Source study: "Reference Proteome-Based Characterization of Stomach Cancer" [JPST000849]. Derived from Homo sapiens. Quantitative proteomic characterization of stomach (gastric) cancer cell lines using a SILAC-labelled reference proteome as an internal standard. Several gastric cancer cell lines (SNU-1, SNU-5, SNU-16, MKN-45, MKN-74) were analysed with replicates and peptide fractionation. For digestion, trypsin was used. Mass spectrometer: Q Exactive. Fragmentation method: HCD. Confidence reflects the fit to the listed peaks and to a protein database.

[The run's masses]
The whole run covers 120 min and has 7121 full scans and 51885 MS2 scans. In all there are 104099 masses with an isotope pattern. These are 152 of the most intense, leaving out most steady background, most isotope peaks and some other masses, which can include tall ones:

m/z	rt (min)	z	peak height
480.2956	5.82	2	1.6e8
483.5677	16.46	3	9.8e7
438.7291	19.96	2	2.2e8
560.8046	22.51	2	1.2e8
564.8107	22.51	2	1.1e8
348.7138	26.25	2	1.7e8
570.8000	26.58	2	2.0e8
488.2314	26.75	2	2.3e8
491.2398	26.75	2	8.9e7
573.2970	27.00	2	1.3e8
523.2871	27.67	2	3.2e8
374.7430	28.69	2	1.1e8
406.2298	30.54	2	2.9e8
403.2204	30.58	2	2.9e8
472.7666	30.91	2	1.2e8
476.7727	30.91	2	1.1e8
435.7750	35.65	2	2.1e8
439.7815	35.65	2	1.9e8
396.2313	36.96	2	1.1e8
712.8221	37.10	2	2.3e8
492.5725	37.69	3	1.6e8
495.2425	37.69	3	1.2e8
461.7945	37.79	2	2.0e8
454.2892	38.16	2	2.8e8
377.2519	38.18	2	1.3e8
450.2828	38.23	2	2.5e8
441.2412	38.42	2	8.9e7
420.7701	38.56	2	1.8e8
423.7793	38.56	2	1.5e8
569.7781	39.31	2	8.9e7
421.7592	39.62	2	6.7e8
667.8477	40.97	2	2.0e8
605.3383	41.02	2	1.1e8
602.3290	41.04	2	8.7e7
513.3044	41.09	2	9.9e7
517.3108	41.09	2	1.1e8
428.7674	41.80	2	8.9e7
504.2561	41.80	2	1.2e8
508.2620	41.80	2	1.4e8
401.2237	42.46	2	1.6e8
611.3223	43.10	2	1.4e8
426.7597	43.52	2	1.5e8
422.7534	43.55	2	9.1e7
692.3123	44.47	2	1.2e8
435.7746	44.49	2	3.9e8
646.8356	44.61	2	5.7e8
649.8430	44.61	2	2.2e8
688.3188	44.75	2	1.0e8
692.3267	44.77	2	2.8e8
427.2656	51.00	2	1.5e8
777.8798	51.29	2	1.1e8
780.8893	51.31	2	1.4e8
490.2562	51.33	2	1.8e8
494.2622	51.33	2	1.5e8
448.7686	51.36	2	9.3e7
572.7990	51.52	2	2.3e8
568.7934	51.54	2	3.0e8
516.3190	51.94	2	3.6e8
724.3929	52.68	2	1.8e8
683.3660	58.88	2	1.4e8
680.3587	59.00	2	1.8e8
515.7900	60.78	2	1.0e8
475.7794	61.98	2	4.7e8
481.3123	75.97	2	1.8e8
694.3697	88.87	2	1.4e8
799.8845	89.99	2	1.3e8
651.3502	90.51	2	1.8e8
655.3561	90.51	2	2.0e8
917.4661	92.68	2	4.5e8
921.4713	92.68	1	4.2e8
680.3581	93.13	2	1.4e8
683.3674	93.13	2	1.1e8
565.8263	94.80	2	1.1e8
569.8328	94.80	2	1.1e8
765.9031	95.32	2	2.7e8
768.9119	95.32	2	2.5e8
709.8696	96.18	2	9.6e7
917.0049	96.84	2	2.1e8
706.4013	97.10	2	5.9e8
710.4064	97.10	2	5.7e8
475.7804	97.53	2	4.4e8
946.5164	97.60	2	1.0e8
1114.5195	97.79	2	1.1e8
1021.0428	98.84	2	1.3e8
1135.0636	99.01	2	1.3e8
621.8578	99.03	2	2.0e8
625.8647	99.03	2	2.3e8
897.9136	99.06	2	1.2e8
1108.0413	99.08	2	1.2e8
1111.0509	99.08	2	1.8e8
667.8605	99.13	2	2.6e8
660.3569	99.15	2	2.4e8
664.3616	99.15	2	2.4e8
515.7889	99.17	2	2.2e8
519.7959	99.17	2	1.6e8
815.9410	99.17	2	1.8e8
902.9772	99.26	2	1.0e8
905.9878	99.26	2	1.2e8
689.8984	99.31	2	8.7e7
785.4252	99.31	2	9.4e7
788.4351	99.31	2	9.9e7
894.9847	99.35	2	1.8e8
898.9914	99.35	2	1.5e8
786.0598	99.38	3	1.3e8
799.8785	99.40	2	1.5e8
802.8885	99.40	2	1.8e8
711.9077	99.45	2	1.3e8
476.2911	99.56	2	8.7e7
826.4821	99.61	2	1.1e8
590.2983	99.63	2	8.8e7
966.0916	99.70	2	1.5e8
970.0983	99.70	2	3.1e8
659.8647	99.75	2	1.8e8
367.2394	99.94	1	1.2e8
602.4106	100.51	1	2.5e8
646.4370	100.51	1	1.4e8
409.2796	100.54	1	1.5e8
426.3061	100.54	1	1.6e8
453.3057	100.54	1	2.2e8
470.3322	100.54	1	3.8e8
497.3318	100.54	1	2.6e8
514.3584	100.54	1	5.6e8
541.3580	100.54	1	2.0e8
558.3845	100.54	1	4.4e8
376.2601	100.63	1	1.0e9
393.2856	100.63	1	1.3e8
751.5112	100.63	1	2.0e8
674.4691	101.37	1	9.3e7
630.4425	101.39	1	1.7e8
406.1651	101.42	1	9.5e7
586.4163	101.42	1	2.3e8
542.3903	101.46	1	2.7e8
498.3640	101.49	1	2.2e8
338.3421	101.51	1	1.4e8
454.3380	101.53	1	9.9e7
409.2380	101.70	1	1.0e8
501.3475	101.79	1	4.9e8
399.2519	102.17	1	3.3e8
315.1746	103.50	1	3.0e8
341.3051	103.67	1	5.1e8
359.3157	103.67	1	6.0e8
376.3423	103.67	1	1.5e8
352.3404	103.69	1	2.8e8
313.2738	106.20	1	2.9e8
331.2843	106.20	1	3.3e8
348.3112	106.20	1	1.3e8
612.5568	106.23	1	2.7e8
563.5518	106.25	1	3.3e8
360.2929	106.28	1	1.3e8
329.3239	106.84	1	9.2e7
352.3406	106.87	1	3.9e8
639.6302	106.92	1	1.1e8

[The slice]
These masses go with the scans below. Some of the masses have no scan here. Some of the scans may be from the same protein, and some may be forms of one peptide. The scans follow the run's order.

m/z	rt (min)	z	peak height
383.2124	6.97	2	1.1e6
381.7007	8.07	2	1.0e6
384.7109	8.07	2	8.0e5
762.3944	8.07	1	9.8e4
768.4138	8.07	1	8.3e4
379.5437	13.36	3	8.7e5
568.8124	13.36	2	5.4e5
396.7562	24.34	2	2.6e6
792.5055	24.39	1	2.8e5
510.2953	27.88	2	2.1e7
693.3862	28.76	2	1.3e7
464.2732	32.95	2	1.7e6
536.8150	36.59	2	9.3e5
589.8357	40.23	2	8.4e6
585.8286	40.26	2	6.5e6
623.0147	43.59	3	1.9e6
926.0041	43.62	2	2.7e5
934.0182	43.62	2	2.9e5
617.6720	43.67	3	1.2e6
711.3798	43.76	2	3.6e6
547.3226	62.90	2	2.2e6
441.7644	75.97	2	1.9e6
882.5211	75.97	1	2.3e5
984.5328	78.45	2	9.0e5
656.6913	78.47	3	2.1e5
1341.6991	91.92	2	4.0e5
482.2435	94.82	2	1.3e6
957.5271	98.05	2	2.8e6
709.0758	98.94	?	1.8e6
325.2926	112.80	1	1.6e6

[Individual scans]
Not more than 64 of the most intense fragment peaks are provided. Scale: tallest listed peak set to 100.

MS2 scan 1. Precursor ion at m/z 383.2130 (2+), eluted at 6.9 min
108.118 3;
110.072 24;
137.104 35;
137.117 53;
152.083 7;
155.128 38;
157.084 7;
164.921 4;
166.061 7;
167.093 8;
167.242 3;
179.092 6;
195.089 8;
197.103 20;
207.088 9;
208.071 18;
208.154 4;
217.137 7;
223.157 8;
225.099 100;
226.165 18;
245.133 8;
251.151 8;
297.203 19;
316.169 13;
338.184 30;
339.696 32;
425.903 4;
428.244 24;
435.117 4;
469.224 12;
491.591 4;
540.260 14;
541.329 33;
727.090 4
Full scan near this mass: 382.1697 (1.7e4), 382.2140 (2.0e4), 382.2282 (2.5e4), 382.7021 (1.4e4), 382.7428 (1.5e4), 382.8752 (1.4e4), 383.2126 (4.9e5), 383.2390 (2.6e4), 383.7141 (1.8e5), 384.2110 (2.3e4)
Matched peaks:
155.128,y1
226.165,y2
297.203,y3
428.244,y4
541.329,y5
339.696,y6++
225.099,b2
338.184,b3
469.224,b4
540.260,b5
137.117,y1-H2O
208.154,y2-H2O
207.088,b2-H2O
197.103,a2
217.137,int(IM-CO)
223.157,int(HI-CO)
245.133,int(IM)
251.151,int(HI)
316.169,int(IMA)
110.072,H immonium
Putative peptide: SHIMAAK(+8)
Confidence: near certain, 99%

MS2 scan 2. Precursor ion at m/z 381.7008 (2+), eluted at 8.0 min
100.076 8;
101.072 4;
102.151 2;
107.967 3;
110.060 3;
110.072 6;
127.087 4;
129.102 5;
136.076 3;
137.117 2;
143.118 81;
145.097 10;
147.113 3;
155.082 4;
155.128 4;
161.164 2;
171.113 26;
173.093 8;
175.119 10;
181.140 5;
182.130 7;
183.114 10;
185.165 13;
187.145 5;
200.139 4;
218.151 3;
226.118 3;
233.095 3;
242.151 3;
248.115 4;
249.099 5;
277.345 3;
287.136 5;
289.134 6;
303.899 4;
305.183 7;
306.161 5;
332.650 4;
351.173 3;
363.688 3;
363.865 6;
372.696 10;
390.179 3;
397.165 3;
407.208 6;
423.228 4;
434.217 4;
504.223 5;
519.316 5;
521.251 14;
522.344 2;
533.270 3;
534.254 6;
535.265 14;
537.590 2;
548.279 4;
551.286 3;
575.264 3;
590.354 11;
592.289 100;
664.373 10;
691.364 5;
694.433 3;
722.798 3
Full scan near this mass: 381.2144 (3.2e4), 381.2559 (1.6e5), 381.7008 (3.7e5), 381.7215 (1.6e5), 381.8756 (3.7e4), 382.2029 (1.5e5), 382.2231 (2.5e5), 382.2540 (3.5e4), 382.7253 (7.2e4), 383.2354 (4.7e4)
Matched peaks:
175.119,y1
306.161,y2
407.208,y3
521.251,y4
592.289,y5
691.364,y6
171.113,b2
242.151,b3
289.134,y2-NH3
390.179,y3-NH3
504.223,y4-NH3
575.264,y5-NH3
143.118,a2
372.696,p-H2O++
233.095,int(TM)
287.136,int(ANT)
Putative peptide: AVANTMR
Confidence: near certain, 99%

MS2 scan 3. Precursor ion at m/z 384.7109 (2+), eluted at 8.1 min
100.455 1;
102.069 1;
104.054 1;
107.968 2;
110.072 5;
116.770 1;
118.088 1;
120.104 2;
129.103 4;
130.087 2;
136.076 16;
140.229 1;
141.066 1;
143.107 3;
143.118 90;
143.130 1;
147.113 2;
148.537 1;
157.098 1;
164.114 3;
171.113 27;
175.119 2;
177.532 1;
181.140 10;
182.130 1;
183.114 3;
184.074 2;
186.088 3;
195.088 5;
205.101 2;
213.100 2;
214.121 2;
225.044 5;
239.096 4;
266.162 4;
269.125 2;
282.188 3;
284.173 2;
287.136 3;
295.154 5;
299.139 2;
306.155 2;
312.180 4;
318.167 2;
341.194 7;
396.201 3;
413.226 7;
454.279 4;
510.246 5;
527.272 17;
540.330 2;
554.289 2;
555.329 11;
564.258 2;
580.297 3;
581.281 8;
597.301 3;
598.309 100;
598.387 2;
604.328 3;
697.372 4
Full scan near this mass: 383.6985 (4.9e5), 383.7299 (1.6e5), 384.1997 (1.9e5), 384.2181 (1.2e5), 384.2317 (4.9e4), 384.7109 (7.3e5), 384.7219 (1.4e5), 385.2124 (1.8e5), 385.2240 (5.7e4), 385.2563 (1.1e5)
Against scan 2, the neutral mass is about 6.02 Da heavier. Recurring here: scan 2's b2. Moved by the same mass: that scan's y1 to 181.140, y2 to 312.180, y3 to 413.226, y4 to 527.272, y5 to 598.309.
Matched peaks:
181.140,y1
312.180,y2
413.226,y3
527.272,y4
598.309,y5
697.372,y6
171.113,b2
164.114,y1-NH3
295.154,y2-NH3
396.201,y3-NH3
510.246,y4-NH3
580.297,y5-H2O
581.281,y5-NH3
143.118,a2
186.088,int(AN)
269.125,int(ANT-H2O)
287.136,int(ANT)
104.054,M immonium
Putative peptide: AVANTMR(+6)
Confidence: near certain, 99%

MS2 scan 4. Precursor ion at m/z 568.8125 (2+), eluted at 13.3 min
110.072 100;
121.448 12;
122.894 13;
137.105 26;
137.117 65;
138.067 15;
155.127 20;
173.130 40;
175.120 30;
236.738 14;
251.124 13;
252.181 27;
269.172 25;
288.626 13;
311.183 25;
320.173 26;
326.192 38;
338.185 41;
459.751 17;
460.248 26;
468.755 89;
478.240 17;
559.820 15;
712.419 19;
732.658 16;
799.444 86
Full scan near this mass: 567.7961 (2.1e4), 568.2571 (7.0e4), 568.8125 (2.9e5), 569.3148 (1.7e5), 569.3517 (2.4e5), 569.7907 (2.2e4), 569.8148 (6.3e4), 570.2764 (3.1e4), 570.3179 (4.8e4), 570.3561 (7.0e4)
Matched peaks:
155.127,y1
269.172,y2
326.192,y3
712.419,y7
799.444,y8
468.755,y9++
338.185,b3
137.117,y1-H2O
459.751,y9-H2O++
460.248,y9-NH3++
320.173,b3-H2O
478.240,b5-H2O
173.130,a2
110.072,H immonium
Putative peptide: SLHSATTIGNK(+8)
Confidence: near certain, 99%

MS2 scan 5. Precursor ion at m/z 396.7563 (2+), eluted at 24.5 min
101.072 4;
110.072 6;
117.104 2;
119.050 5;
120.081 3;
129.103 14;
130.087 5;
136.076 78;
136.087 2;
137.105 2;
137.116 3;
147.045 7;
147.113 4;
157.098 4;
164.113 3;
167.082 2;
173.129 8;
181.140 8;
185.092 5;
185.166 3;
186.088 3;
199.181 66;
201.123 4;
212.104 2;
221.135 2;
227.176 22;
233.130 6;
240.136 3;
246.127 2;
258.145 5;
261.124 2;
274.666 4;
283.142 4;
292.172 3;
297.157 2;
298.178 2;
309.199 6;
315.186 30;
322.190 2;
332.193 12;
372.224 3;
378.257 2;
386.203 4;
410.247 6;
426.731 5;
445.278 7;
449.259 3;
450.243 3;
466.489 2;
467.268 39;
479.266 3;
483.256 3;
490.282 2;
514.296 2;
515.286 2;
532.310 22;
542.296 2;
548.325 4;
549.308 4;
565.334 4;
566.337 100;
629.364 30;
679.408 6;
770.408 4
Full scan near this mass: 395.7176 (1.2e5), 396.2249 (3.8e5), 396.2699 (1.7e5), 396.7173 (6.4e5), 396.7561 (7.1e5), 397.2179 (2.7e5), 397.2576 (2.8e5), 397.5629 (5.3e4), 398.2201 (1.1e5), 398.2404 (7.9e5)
Matched peaks:
181.140,y1
309.199,y3
410.247,y4
467.268,y5
566.337,y6
227.176,b2
164.113,y1-NH3
221.135,y2-NH3
292.172,y3-NH3
449.259,y5-H2O
450.243,y5-NH3
548.325,y6-H2O
549.308,y6-NH3
274.666,y6-H2O++
199.181,a2
129.103,int(VG-CO)
157.098,int(VG)
240.136,int(VGT-H2O)
258.145,int(VGT)
Putative peptide: LIVGTAGR(+6)
Confidence: near certain, 99%

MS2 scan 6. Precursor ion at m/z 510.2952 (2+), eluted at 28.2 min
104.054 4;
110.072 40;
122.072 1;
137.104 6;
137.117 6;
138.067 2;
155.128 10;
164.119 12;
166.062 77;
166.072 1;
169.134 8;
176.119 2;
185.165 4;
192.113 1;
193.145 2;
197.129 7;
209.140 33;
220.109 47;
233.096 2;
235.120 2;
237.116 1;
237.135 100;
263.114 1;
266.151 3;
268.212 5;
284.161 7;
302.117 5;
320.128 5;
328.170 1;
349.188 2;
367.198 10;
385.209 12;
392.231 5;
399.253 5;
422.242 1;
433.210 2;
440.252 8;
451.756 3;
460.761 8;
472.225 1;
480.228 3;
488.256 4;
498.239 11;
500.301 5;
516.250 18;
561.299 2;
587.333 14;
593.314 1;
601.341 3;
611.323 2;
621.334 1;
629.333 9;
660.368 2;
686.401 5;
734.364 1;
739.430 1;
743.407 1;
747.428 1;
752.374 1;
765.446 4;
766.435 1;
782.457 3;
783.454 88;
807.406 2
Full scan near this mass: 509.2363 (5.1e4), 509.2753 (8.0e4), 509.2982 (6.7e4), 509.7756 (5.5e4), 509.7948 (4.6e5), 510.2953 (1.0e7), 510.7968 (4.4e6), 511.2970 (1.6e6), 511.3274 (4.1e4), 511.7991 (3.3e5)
Matched peaks: no ion series assigned
Putative peptide: none found

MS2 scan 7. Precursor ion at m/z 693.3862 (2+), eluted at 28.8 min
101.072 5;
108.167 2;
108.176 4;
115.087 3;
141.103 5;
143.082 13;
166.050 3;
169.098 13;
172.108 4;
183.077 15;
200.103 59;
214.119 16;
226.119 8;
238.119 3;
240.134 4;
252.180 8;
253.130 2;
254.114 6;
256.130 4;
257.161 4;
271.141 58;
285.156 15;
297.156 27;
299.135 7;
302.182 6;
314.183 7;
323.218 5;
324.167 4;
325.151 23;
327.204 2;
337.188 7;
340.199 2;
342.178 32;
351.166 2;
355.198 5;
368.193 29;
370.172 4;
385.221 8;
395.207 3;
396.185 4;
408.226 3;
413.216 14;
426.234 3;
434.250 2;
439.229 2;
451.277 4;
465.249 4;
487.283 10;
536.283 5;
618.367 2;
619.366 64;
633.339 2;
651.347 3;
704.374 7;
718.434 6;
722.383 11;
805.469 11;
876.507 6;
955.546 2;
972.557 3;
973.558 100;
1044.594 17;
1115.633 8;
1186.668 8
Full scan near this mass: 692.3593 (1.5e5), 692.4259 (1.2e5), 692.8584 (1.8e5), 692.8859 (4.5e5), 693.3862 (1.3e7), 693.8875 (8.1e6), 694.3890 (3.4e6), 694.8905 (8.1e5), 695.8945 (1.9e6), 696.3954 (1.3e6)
Matched peaks:
252.180,y2
323.218,y3
451.277,y4
619.366,y6
718.434,y7
805.469,y8
876.507,y9
973.558,y10
487.283,y10++
1044.594,y11
1115.633,y12
1186.668,y13
200.103,b2
271.141,b3
342.178,b4
413.216,b5
434.250,y4-NH3
955.546,y10-H2O
183.077,b2-NH3
253.130,b3-H2O
254.114,b3-NH3
324.167,b4-H2O
325.151,b4-NH3
395.207,b5-H2O
396.185,b5-NH3
172.108,a2
314.183,a4
385.221,a5
115.087,int(AA-CO)
141.103,int(AP-CO)
143.082,int(AA)
169.098,int(AP)
214.119,int(AAA)
238.119,int(PAS-H2O)
240.134,int(AAP)
256.130,int(PAS)
297.156,int(PAQ)
355.198,int(PASV)
368.193,int(PAQA)
465.249,int(PAQAP)
101.072,Q immonium
Putative peptide: AQAAAPASVPAQAPK(+8)
Confidence: near certain, 99%

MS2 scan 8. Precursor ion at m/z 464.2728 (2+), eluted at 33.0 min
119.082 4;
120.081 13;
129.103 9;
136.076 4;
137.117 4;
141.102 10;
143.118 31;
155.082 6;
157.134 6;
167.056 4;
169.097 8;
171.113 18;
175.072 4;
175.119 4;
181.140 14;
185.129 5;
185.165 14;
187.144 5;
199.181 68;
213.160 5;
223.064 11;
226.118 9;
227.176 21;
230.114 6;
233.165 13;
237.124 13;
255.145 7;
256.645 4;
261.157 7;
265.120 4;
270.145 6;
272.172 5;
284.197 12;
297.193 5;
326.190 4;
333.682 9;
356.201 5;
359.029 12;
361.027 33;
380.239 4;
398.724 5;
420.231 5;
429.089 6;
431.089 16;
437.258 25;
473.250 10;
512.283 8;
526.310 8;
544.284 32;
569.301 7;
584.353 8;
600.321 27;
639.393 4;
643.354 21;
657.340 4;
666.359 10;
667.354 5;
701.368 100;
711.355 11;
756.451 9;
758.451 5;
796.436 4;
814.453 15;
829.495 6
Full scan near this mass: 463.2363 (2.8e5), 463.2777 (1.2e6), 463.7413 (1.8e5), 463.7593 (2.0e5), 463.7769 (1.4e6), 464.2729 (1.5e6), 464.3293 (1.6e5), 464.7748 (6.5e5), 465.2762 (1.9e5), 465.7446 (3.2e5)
Matched peaks:
181.140,y1
437.258,y4
600.321,y5
701.368,y6
814.453,y7
227.176,b2
420.231,y4-NH3
796.436,y7-H2O
398.724,y7-H2O++
199.181,a2
136.076,Y immonium
Putative peptide: LLTYNAAR(+6)
Confidence: near certain, 99%

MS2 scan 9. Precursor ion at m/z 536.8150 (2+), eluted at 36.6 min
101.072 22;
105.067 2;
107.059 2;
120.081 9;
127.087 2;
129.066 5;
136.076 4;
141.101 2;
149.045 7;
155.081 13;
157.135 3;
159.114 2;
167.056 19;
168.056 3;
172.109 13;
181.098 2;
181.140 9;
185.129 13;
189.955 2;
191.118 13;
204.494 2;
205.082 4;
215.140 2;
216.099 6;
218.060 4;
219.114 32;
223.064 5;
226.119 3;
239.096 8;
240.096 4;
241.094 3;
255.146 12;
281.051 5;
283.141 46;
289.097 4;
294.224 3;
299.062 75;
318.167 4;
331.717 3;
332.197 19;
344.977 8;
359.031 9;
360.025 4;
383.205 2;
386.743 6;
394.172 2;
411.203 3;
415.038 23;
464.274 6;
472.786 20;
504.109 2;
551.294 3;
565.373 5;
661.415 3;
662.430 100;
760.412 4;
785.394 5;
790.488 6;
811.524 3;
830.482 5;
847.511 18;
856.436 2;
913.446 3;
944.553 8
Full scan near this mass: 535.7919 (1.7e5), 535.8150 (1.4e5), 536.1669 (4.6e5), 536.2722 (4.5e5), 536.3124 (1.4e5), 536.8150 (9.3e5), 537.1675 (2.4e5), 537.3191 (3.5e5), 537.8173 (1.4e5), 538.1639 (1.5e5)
Matched peaks:
181.140,y1
294.224,y2
565.373,y5
662.430,y6
331.717,y6++
790.488,y7
847.511,y8
944.553,y9
472.786,y9++
129.066,b2
226.119,b3
283.141,b4
411.203,b5
386.743,y7-H2O++
830.482,y8-NH3
464.274,y9-NH3++
394.172,b5-NH3
101.072,a2
255.146,a4
383.205,a5
127.087,int(PG-CO)
155.081,int(PG)
215.140,int(TI)
Putative peptide: GAPGQPGTILR(+6)
Confidence: near certain, 99%

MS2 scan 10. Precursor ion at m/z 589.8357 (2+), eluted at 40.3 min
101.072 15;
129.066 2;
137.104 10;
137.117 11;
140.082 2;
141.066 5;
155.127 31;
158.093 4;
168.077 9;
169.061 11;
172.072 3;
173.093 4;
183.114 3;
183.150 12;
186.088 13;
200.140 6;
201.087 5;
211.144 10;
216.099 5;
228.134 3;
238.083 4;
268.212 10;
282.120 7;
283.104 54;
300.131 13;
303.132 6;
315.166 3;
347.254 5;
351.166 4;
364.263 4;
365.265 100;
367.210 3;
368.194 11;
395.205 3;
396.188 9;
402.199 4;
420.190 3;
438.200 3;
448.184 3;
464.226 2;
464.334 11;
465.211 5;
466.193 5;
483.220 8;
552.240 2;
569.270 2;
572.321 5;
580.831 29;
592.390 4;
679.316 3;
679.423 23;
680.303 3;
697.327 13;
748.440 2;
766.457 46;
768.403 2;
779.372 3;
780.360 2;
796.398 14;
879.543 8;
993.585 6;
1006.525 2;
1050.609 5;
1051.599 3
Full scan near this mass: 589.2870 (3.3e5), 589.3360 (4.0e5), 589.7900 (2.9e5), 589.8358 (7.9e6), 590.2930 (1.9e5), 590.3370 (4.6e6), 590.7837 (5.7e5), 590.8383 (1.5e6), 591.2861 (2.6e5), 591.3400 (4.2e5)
Matched peaks:
155.127,y1
268.212,y2
365.265,y3
464.334,y4
592.390,y5
679.423,y6
766.457,y7
879.543,y8
993.585,y9
1050.609,y10
186.088,b2
300.131,b3
137.117,y1-H2O
347.254,y3-H2O
748.440,y7-H2O
168.077,b2-H2O
169.061,b2-NH3
282.120,b3-H2O
283.104,b3-NH3
395.205,b4-H2O
396.188,b4-NH3
483.220,b5-NH3
569.270,b6-H2O
697.327,b7-H2O
796.398,b8-H2O
1006.525,b10-H2O
101.072,a1
158.093,a2
580.831,p-H2O++
172.072,int(GN)
183.150,int(PL-CO)
200.140,int(NL-CO)
211.144,int(PL)
216.099,int(SQ)
228.134,int(NL)
303.132,int(SSQ)
315.166,int(NLS)
402.199,int(NLSS)
Putative peptide: QGNLSSQVPLK(+8)
Confidence: near certain, 99%

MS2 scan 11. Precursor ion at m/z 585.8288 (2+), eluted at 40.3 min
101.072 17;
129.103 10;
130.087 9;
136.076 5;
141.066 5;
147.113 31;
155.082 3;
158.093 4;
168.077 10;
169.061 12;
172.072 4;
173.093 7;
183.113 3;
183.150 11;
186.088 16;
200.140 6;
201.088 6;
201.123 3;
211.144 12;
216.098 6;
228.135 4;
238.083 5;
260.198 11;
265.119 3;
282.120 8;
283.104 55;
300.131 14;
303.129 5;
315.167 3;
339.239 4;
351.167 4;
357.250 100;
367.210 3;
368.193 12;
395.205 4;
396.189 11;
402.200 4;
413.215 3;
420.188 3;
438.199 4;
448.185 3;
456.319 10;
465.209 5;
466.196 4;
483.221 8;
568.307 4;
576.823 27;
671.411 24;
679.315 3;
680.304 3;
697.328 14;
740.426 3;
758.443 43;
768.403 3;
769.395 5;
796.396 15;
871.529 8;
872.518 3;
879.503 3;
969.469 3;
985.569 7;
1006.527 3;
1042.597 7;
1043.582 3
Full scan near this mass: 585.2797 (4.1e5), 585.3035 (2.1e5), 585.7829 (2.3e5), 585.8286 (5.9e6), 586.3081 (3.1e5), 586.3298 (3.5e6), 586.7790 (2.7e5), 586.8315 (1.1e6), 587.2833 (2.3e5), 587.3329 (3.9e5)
Compared with scan 10, the neutral mass is about 8.01 Da lighter. Shared peaks include scan 10's b2 and b3. Shifted by that mass: scan 10's y1 to 147.113, y2 to 260.198, y3 to 357.250, y4 to 456.319, y6 to 671.411.
Matched peaks:
147.113,y1
260.198,y2
357.250,y3
456.319,y4
671.411,y6
758.443,y7
871.529,y8
985.569,y9
1042.597,y10
186.088,b2
300.131,b3
413.215,b4
129.103,y1-H2O
130.087,y1-NH3
339.239,y3-H2O
740.426,y7-H2O
168.077,b2-H2O
169.061,b2-NH3
282.120,b3-H2O
283.104,b3-NH3
395.205,b4-H2O
396.189,b4-NH3
483.221,b5-NH3
697.328,b7-H2O
796.396,b8-H2O
1006.527,b10-H2O
101.072,a1
158.093,a2
576.823,p-H2O++
172.072,int(GN)
183.113,int(LS-H2O)
183.150,int(PL-CO)
200.140,int(NL-CO)
201.123,int(LS)
211.144,int(PL)
216.098,int(SQ)
228.135,int(NL)
303.129,int(SSQ)
315.167,int(NLS)
402.200,int(NLSS)
Putative peptide: QGNLSSQVPLK
Confidence: near certain, 99%

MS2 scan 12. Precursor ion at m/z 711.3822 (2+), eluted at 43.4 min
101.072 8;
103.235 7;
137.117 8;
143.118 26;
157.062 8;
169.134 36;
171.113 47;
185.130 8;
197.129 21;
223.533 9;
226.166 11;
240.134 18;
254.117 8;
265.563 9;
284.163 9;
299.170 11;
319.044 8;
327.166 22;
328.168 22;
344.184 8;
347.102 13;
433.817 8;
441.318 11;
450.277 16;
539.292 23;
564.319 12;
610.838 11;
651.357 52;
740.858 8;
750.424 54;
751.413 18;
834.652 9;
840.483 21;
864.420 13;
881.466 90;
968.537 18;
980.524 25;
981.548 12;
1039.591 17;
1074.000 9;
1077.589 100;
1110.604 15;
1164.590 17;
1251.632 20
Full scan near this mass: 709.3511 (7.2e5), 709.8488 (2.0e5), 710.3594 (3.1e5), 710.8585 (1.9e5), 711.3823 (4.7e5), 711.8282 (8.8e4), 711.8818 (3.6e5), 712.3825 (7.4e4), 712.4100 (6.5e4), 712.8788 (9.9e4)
Matched peaks:
450.277,y4
564.319,y5
651.357,y6
750.424,y7
881.466,y8
980.524,y9
1077.589,y10
539.292,y10++
1164.590,y11
1251.632,y12
171.113,b2
864.420,y8-NH3
240.134,b3-H2O
327.166,b4-H2O
143.118,a2
169.134,int(PV-CO)
197.129,int(PV)
284.163,int(SPV)
328.168,int(PVM)
Putative peptide: VASSPVMVSNPATR(+6)
Confidence: near certain, 99%

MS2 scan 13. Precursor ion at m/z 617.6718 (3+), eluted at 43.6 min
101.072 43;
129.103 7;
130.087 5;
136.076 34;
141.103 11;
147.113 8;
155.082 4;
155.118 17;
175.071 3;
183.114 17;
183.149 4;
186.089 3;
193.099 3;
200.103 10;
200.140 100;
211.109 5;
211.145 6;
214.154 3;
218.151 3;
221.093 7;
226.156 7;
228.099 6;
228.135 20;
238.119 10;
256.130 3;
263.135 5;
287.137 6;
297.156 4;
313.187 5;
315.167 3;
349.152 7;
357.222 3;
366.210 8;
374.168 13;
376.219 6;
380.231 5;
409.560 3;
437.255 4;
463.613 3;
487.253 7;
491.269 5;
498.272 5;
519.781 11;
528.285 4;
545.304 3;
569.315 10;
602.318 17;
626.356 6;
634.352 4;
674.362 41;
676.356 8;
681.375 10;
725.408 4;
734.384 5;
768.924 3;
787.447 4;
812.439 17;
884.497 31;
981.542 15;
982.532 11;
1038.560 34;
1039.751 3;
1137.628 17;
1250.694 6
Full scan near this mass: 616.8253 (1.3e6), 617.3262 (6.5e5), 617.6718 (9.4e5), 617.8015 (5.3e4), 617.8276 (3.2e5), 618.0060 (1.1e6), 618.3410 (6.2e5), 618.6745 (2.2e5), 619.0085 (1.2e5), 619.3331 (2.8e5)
Matched peaks:
147.113,y1
218.151,y2
376.219,y4
602.318,y6
884.497,y9
981.542,y10
491.269,y10++
1038.560,y11
519.781,y11++
1137.628,y12
569.315,y12++
1250.694,y13
725.408,y15++
768.924,y16++
812.439,y17++
228.135,b2
315.167,b3
129.103,y1-H2O
130.087,y1-NH3
487.253,y5-H2O
681.375,y14-NH3++
211.109,b2-NH3
297.156,b3-H2O
200.140,a2
155.082,int(GP)
175.071,int(SS)
200.103,int(AQ)
226.156,int(PK)
287.137,int(SAQ)
313.187,int(AQI)
374.168,int(SSAQ)
380.231,int(PGPK)
101.072,Q immonium
Putative peptide: NISSAQIVGPGPKPEASAK
Confidence: near certain, 99%

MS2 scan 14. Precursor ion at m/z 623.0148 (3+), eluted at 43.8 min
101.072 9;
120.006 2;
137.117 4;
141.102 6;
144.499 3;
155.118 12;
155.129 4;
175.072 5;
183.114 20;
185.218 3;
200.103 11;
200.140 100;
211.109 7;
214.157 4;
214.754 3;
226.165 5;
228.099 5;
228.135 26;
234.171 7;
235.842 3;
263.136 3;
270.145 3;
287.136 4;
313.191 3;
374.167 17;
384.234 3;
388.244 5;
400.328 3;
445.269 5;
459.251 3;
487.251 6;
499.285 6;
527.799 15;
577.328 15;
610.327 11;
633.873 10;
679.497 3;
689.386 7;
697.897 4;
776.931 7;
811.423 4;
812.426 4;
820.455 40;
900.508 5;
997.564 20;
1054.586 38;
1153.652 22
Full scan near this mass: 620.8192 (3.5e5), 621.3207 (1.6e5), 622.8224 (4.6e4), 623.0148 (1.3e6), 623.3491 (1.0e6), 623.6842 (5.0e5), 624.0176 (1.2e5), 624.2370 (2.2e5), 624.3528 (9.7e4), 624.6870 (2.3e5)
Against scan 13, this peptide measures about 16.03 Da heavier. Recurring here: scan 13's b2. Moved by the same mass, divided by the ion's charge: scan 13's y9 to 900.508, y10 to 997.564, y10++ to 499.285, y11 to 1054.586, y11++ to 527.799.
Matched peaks:
155.129,y1
226.165,y2
313.191,y3
384.234,y4
610.327,y6
900.508,y9
997.564,y10
499.285,y10++
1054.586,y11
527.799,y11++
1153.652,y12
577.328,y12++
633.873,y13++
697.897,y14++
776.931,y16++
820.455,y17++
228.135,b2
137.117,y1-H2O
689.386,y14-NH3++
211.109,b2-NH3
812.426,b17-H2O++
200.140,a2
175.072,int(SS)
200.103,int(AQ)
234.171,int(PK(+8))
287.136,int(SAQ)
374.167,int(SSAQ)
388.244,int(PGPK(+8))
101.072,Q immonium
Putative peptide: NISSAQIVGPGPK(+8)PEASAK(+8)
Confidence: near certain, 99%

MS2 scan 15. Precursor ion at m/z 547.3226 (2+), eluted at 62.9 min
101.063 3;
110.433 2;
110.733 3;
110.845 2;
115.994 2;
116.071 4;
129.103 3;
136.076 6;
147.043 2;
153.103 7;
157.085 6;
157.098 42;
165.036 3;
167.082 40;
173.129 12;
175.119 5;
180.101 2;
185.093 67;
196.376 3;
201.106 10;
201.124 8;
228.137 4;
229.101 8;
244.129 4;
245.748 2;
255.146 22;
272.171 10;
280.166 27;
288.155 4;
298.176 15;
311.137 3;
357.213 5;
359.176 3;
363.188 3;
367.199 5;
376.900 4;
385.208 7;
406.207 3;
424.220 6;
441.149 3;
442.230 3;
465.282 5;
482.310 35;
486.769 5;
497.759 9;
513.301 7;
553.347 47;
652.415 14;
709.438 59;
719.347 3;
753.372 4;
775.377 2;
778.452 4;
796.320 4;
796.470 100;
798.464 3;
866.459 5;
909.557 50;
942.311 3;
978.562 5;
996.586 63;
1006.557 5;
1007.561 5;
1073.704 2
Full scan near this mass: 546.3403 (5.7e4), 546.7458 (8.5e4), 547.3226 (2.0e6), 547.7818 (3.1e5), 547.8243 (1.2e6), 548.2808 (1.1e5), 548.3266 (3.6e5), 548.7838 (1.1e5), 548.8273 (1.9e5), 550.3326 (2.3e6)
Matched peaks:
175.119,y1
272.171,y2
482.310,y4
553.347,y5
652.415,y6
709.438,y7
796.470,y8
909.557,y9
996.586,y10
185.093,b2
298.176,b3
385.208,b4
442.230,b5
255.146,y2-NH3
465.282,y4-NH3
778.452,y8-H2O
167.082,b2-H2O
280.166,b3-H2O
367.199,b4-H2O
424.220,b5-H2O
157.098,a2
357.213,a4
173.129,int(SL-CO)
201.124,int(SL)
228.137,int(GVA)
244.129,int(SGV)
288.155,int(SLS)
Putative peptide: PSLSGVAPLPR
Confidence: near certain, 99%

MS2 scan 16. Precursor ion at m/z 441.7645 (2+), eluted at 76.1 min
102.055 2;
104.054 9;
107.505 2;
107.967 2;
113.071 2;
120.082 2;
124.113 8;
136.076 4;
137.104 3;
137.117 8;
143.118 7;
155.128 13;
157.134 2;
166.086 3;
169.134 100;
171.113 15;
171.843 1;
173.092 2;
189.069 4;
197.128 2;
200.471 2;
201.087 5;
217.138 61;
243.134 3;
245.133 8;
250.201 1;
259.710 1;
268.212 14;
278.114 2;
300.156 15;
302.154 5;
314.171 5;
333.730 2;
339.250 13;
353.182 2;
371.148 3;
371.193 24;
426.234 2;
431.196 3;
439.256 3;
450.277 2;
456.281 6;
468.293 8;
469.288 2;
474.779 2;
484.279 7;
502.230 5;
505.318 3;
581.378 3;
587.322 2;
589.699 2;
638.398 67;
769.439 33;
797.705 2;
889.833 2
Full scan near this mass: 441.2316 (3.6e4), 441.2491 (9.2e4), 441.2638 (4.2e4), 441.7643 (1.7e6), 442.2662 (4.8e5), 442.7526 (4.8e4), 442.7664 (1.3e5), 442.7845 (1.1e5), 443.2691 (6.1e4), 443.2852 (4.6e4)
Matched peaks:
155.128,y1
268.212,y2
339.250,y3
468.293,y4
581.378,y5
638.398,y6
769.439,y7
245.133,b2
302.154,b3
137.117,y1-H2O
250.201,y2-H2O
450.277,y4-H2O
217.138,a2
143.118,int(GL-CO)
171.113,int(GL)
173.092,int(EA-CO)
189.069,int(MG)
201.087,int(EA)
243.134,int(LE)
300.156,int(GLE)
314.171,int(LEA)
371.193,int(GLEA)
431.196,int(MGLE)
102.055,E immonium
104.054,M immonium
Putative peptide: LMGLEALK(+8)
Confidence: near certain, 99%

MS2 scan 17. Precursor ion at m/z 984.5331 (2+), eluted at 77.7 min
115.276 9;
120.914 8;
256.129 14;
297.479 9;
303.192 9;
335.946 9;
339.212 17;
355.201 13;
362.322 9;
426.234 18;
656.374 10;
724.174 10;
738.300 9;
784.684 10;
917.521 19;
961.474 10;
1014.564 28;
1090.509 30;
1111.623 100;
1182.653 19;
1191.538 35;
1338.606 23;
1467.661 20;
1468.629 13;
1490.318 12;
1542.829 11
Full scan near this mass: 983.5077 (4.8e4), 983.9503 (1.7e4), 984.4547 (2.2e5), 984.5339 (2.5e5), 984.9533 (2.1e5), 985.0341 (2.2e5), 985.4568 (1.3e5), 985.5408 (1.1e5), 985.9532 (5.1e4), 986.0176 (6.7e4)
Matched peaks:
339.212,y3
917.521,y9
1014.564,y10
1111.623,y11
1182.653,y12
1542.829,y16
256.129,b3
355.201,b4
426.234,b5
Putative peptide: SPAVATSTAAPPPPSSPLPSK(+8)
Confidence: very likely, 90%

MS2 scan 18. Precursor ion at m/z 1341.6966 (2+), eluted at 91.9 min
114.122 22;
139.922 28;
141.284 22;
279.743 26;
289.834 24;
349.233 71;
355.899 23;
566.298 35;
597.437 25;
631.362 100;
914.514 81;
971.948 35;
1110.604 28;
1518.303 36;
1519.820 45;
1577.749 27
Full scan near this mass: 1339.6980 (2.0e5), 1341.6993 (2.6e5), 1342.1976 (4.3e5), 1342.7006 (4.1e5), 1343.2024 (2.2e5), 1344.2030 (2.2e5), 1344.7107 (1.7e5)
Matched peaks:
349.233,y3
631.362,y6
914.514,y9
1519.820,y15
Putative peptide: YDIPATAATATSPTPNPVPSVPANPPK(+8)
Confidence: toss-up, 60%
Competing matches: anything else, toss-up, 40%

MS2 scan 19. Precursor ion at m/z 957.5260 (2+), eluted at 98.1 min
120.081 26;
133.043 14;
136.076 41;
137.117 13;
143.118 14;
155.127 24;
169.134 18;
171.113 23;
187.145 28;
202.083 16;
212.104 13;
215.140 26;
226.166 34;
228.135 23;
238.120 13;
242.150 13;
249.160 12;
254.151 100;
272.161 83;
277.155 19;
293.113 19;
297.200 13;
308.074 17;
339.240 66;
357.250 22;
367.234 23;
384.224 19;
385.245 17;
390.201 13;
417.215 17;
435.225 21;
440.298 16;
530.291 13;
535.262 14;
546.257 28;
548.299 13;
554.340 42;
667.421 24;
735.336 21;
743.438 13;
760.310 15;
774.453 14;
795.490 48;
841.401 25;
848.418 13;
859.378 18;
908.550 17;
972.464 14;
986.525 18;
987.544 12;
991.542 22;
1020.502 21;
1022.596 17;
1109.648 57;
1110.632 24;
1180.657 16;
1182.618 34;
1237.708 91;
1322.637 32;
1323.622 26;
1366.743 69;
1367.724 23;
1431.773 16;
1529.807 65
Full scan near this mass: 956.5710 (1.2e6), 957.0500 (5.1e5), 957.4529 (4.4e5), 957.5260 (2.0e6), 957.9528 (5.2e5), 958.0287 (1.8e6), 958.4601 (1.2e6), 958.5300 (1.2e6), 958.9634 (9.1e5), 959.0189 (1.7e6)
Matched peaks:
155.127,y1
226.166,y2
440.298,y4
554.340,y5
667.421,y6
795.490,y7
908.550,y8
1022.596,y9
1109.648,y10
1180.657,y11
1237.708,y12
1366.743,y13
1529.807,y14
171.113,b2
272.161,b3
385.245,b4
548.299,b5
137.117,y1-H2O
254.151,b3-H2O
367.234,b4-H2O
530.291,b5-H2O
143.118,a2
357.250,a4
187.145,int(TI-CO)
202.083,int(SN)
215.140,int(TI)
228.135,int(NI)
242.150,int(IQ)
249.160,int(IY-CO)
277.155,int(IY)
293.113,int(YE)
435.225,int(GTIY)
136.076,Y immonium
Putative peptide: IGTIYEGASNIQLNTIAK(+8)
Confidence: near certain, 99%

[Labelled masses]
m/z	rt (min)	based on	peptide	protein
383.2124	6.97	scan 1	SHIMAAK(+8)	CCT5
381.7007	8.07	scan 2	AVANTMR	CCT5
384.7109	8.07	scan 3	AVANTMR(+6)	CCT5
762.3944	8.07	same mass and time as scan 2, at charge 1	AVANTMR	CCT5
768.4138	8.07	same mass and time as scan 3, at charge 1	AVANTMR(+6)	CCT5
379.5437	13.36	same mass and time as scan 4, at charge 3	SLHSATTIGNK(+8)	HCFC1
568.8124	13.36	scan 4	SLHSATTIGNK(+8)	HCFC1
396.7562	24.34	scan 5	LIVGTAGR(+6)	BUB3
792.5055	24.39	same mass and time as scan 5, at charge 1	LIVGTAGR(+6)	BUB3
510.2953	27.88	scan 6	unassigned	-
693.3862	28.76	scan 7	AQAAAPASVPAQAPK(+8)	RPL29
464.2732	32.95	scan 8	LLTYNAAR(+6)	ACADSB
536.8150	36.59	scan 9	GAPGQPGTILR(+6)	HCFC1
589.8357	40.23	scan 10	QGNLSSQVPLK(+8)	PRKDC
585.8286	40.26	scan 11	QGNLSSQVPLK	PRKDC
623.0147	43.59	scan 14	NISSAQIVGPGPK(+8)PEASAK(+8)	IST1
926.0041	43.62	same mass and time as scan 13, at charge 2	NISSAQIVGPGPKPEASAK	IST1
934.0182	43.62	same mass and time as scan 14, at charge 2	NISSAQIVGPGPK(+8)PEASAK(+8)	IST1
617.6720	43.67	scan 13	NISSAQIVGPGPKPEASAK	IST1
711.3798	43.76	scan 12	VASSPVMVSNPATR(+6)	HCFC1
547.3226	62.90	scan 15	PSLSGVAPLPR	HCFC1
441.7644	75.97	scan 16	LMGLEALK(+8)	CCT5
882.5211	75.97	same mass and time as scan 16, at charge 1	LMGLEALK(+8)	CCT5
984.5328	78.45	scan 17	SPAVATSTAAPPPPSSPLPSK(+8)	UBAP2L
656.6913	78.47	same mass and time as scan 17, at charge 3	SPAVATSTAAPPPPSSPLPSK(+8)	UBAP2L
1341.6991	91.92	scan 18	YDIPATAATATSPTPNPVPSVPANPPK(+8) (uncertain)	HCFC1, if the peptide is right
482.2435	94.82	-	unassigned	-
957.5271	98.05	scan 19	IGTIYEGASNIQLNTIAK(+8)	ACADSB
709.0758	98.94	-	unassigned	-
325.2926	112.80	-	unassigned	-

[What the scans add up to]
- Scans 1, 2, 3 and 16: 3 peptides of T-complex protein 1 subunit epsilon (CCT5, P48643). These scans cover residues 28-49 of its 541 residues.
- Scans 4, 9, 12 and 15: 4 peptides of Host cell factor 1 (HCFC1, P51610). These scans cover residues 245-266, 595-608 and 837-847 of its 2035 residues. Scan 18 may belong here too.
- Scans 8 and 19: 2 peptides of Short/branched chain specific acyl-CoA dehydrogenase, mitochondrial (ACADSB, P45954). These scans cover residues 348-355 and 409-426 of its 432 residues.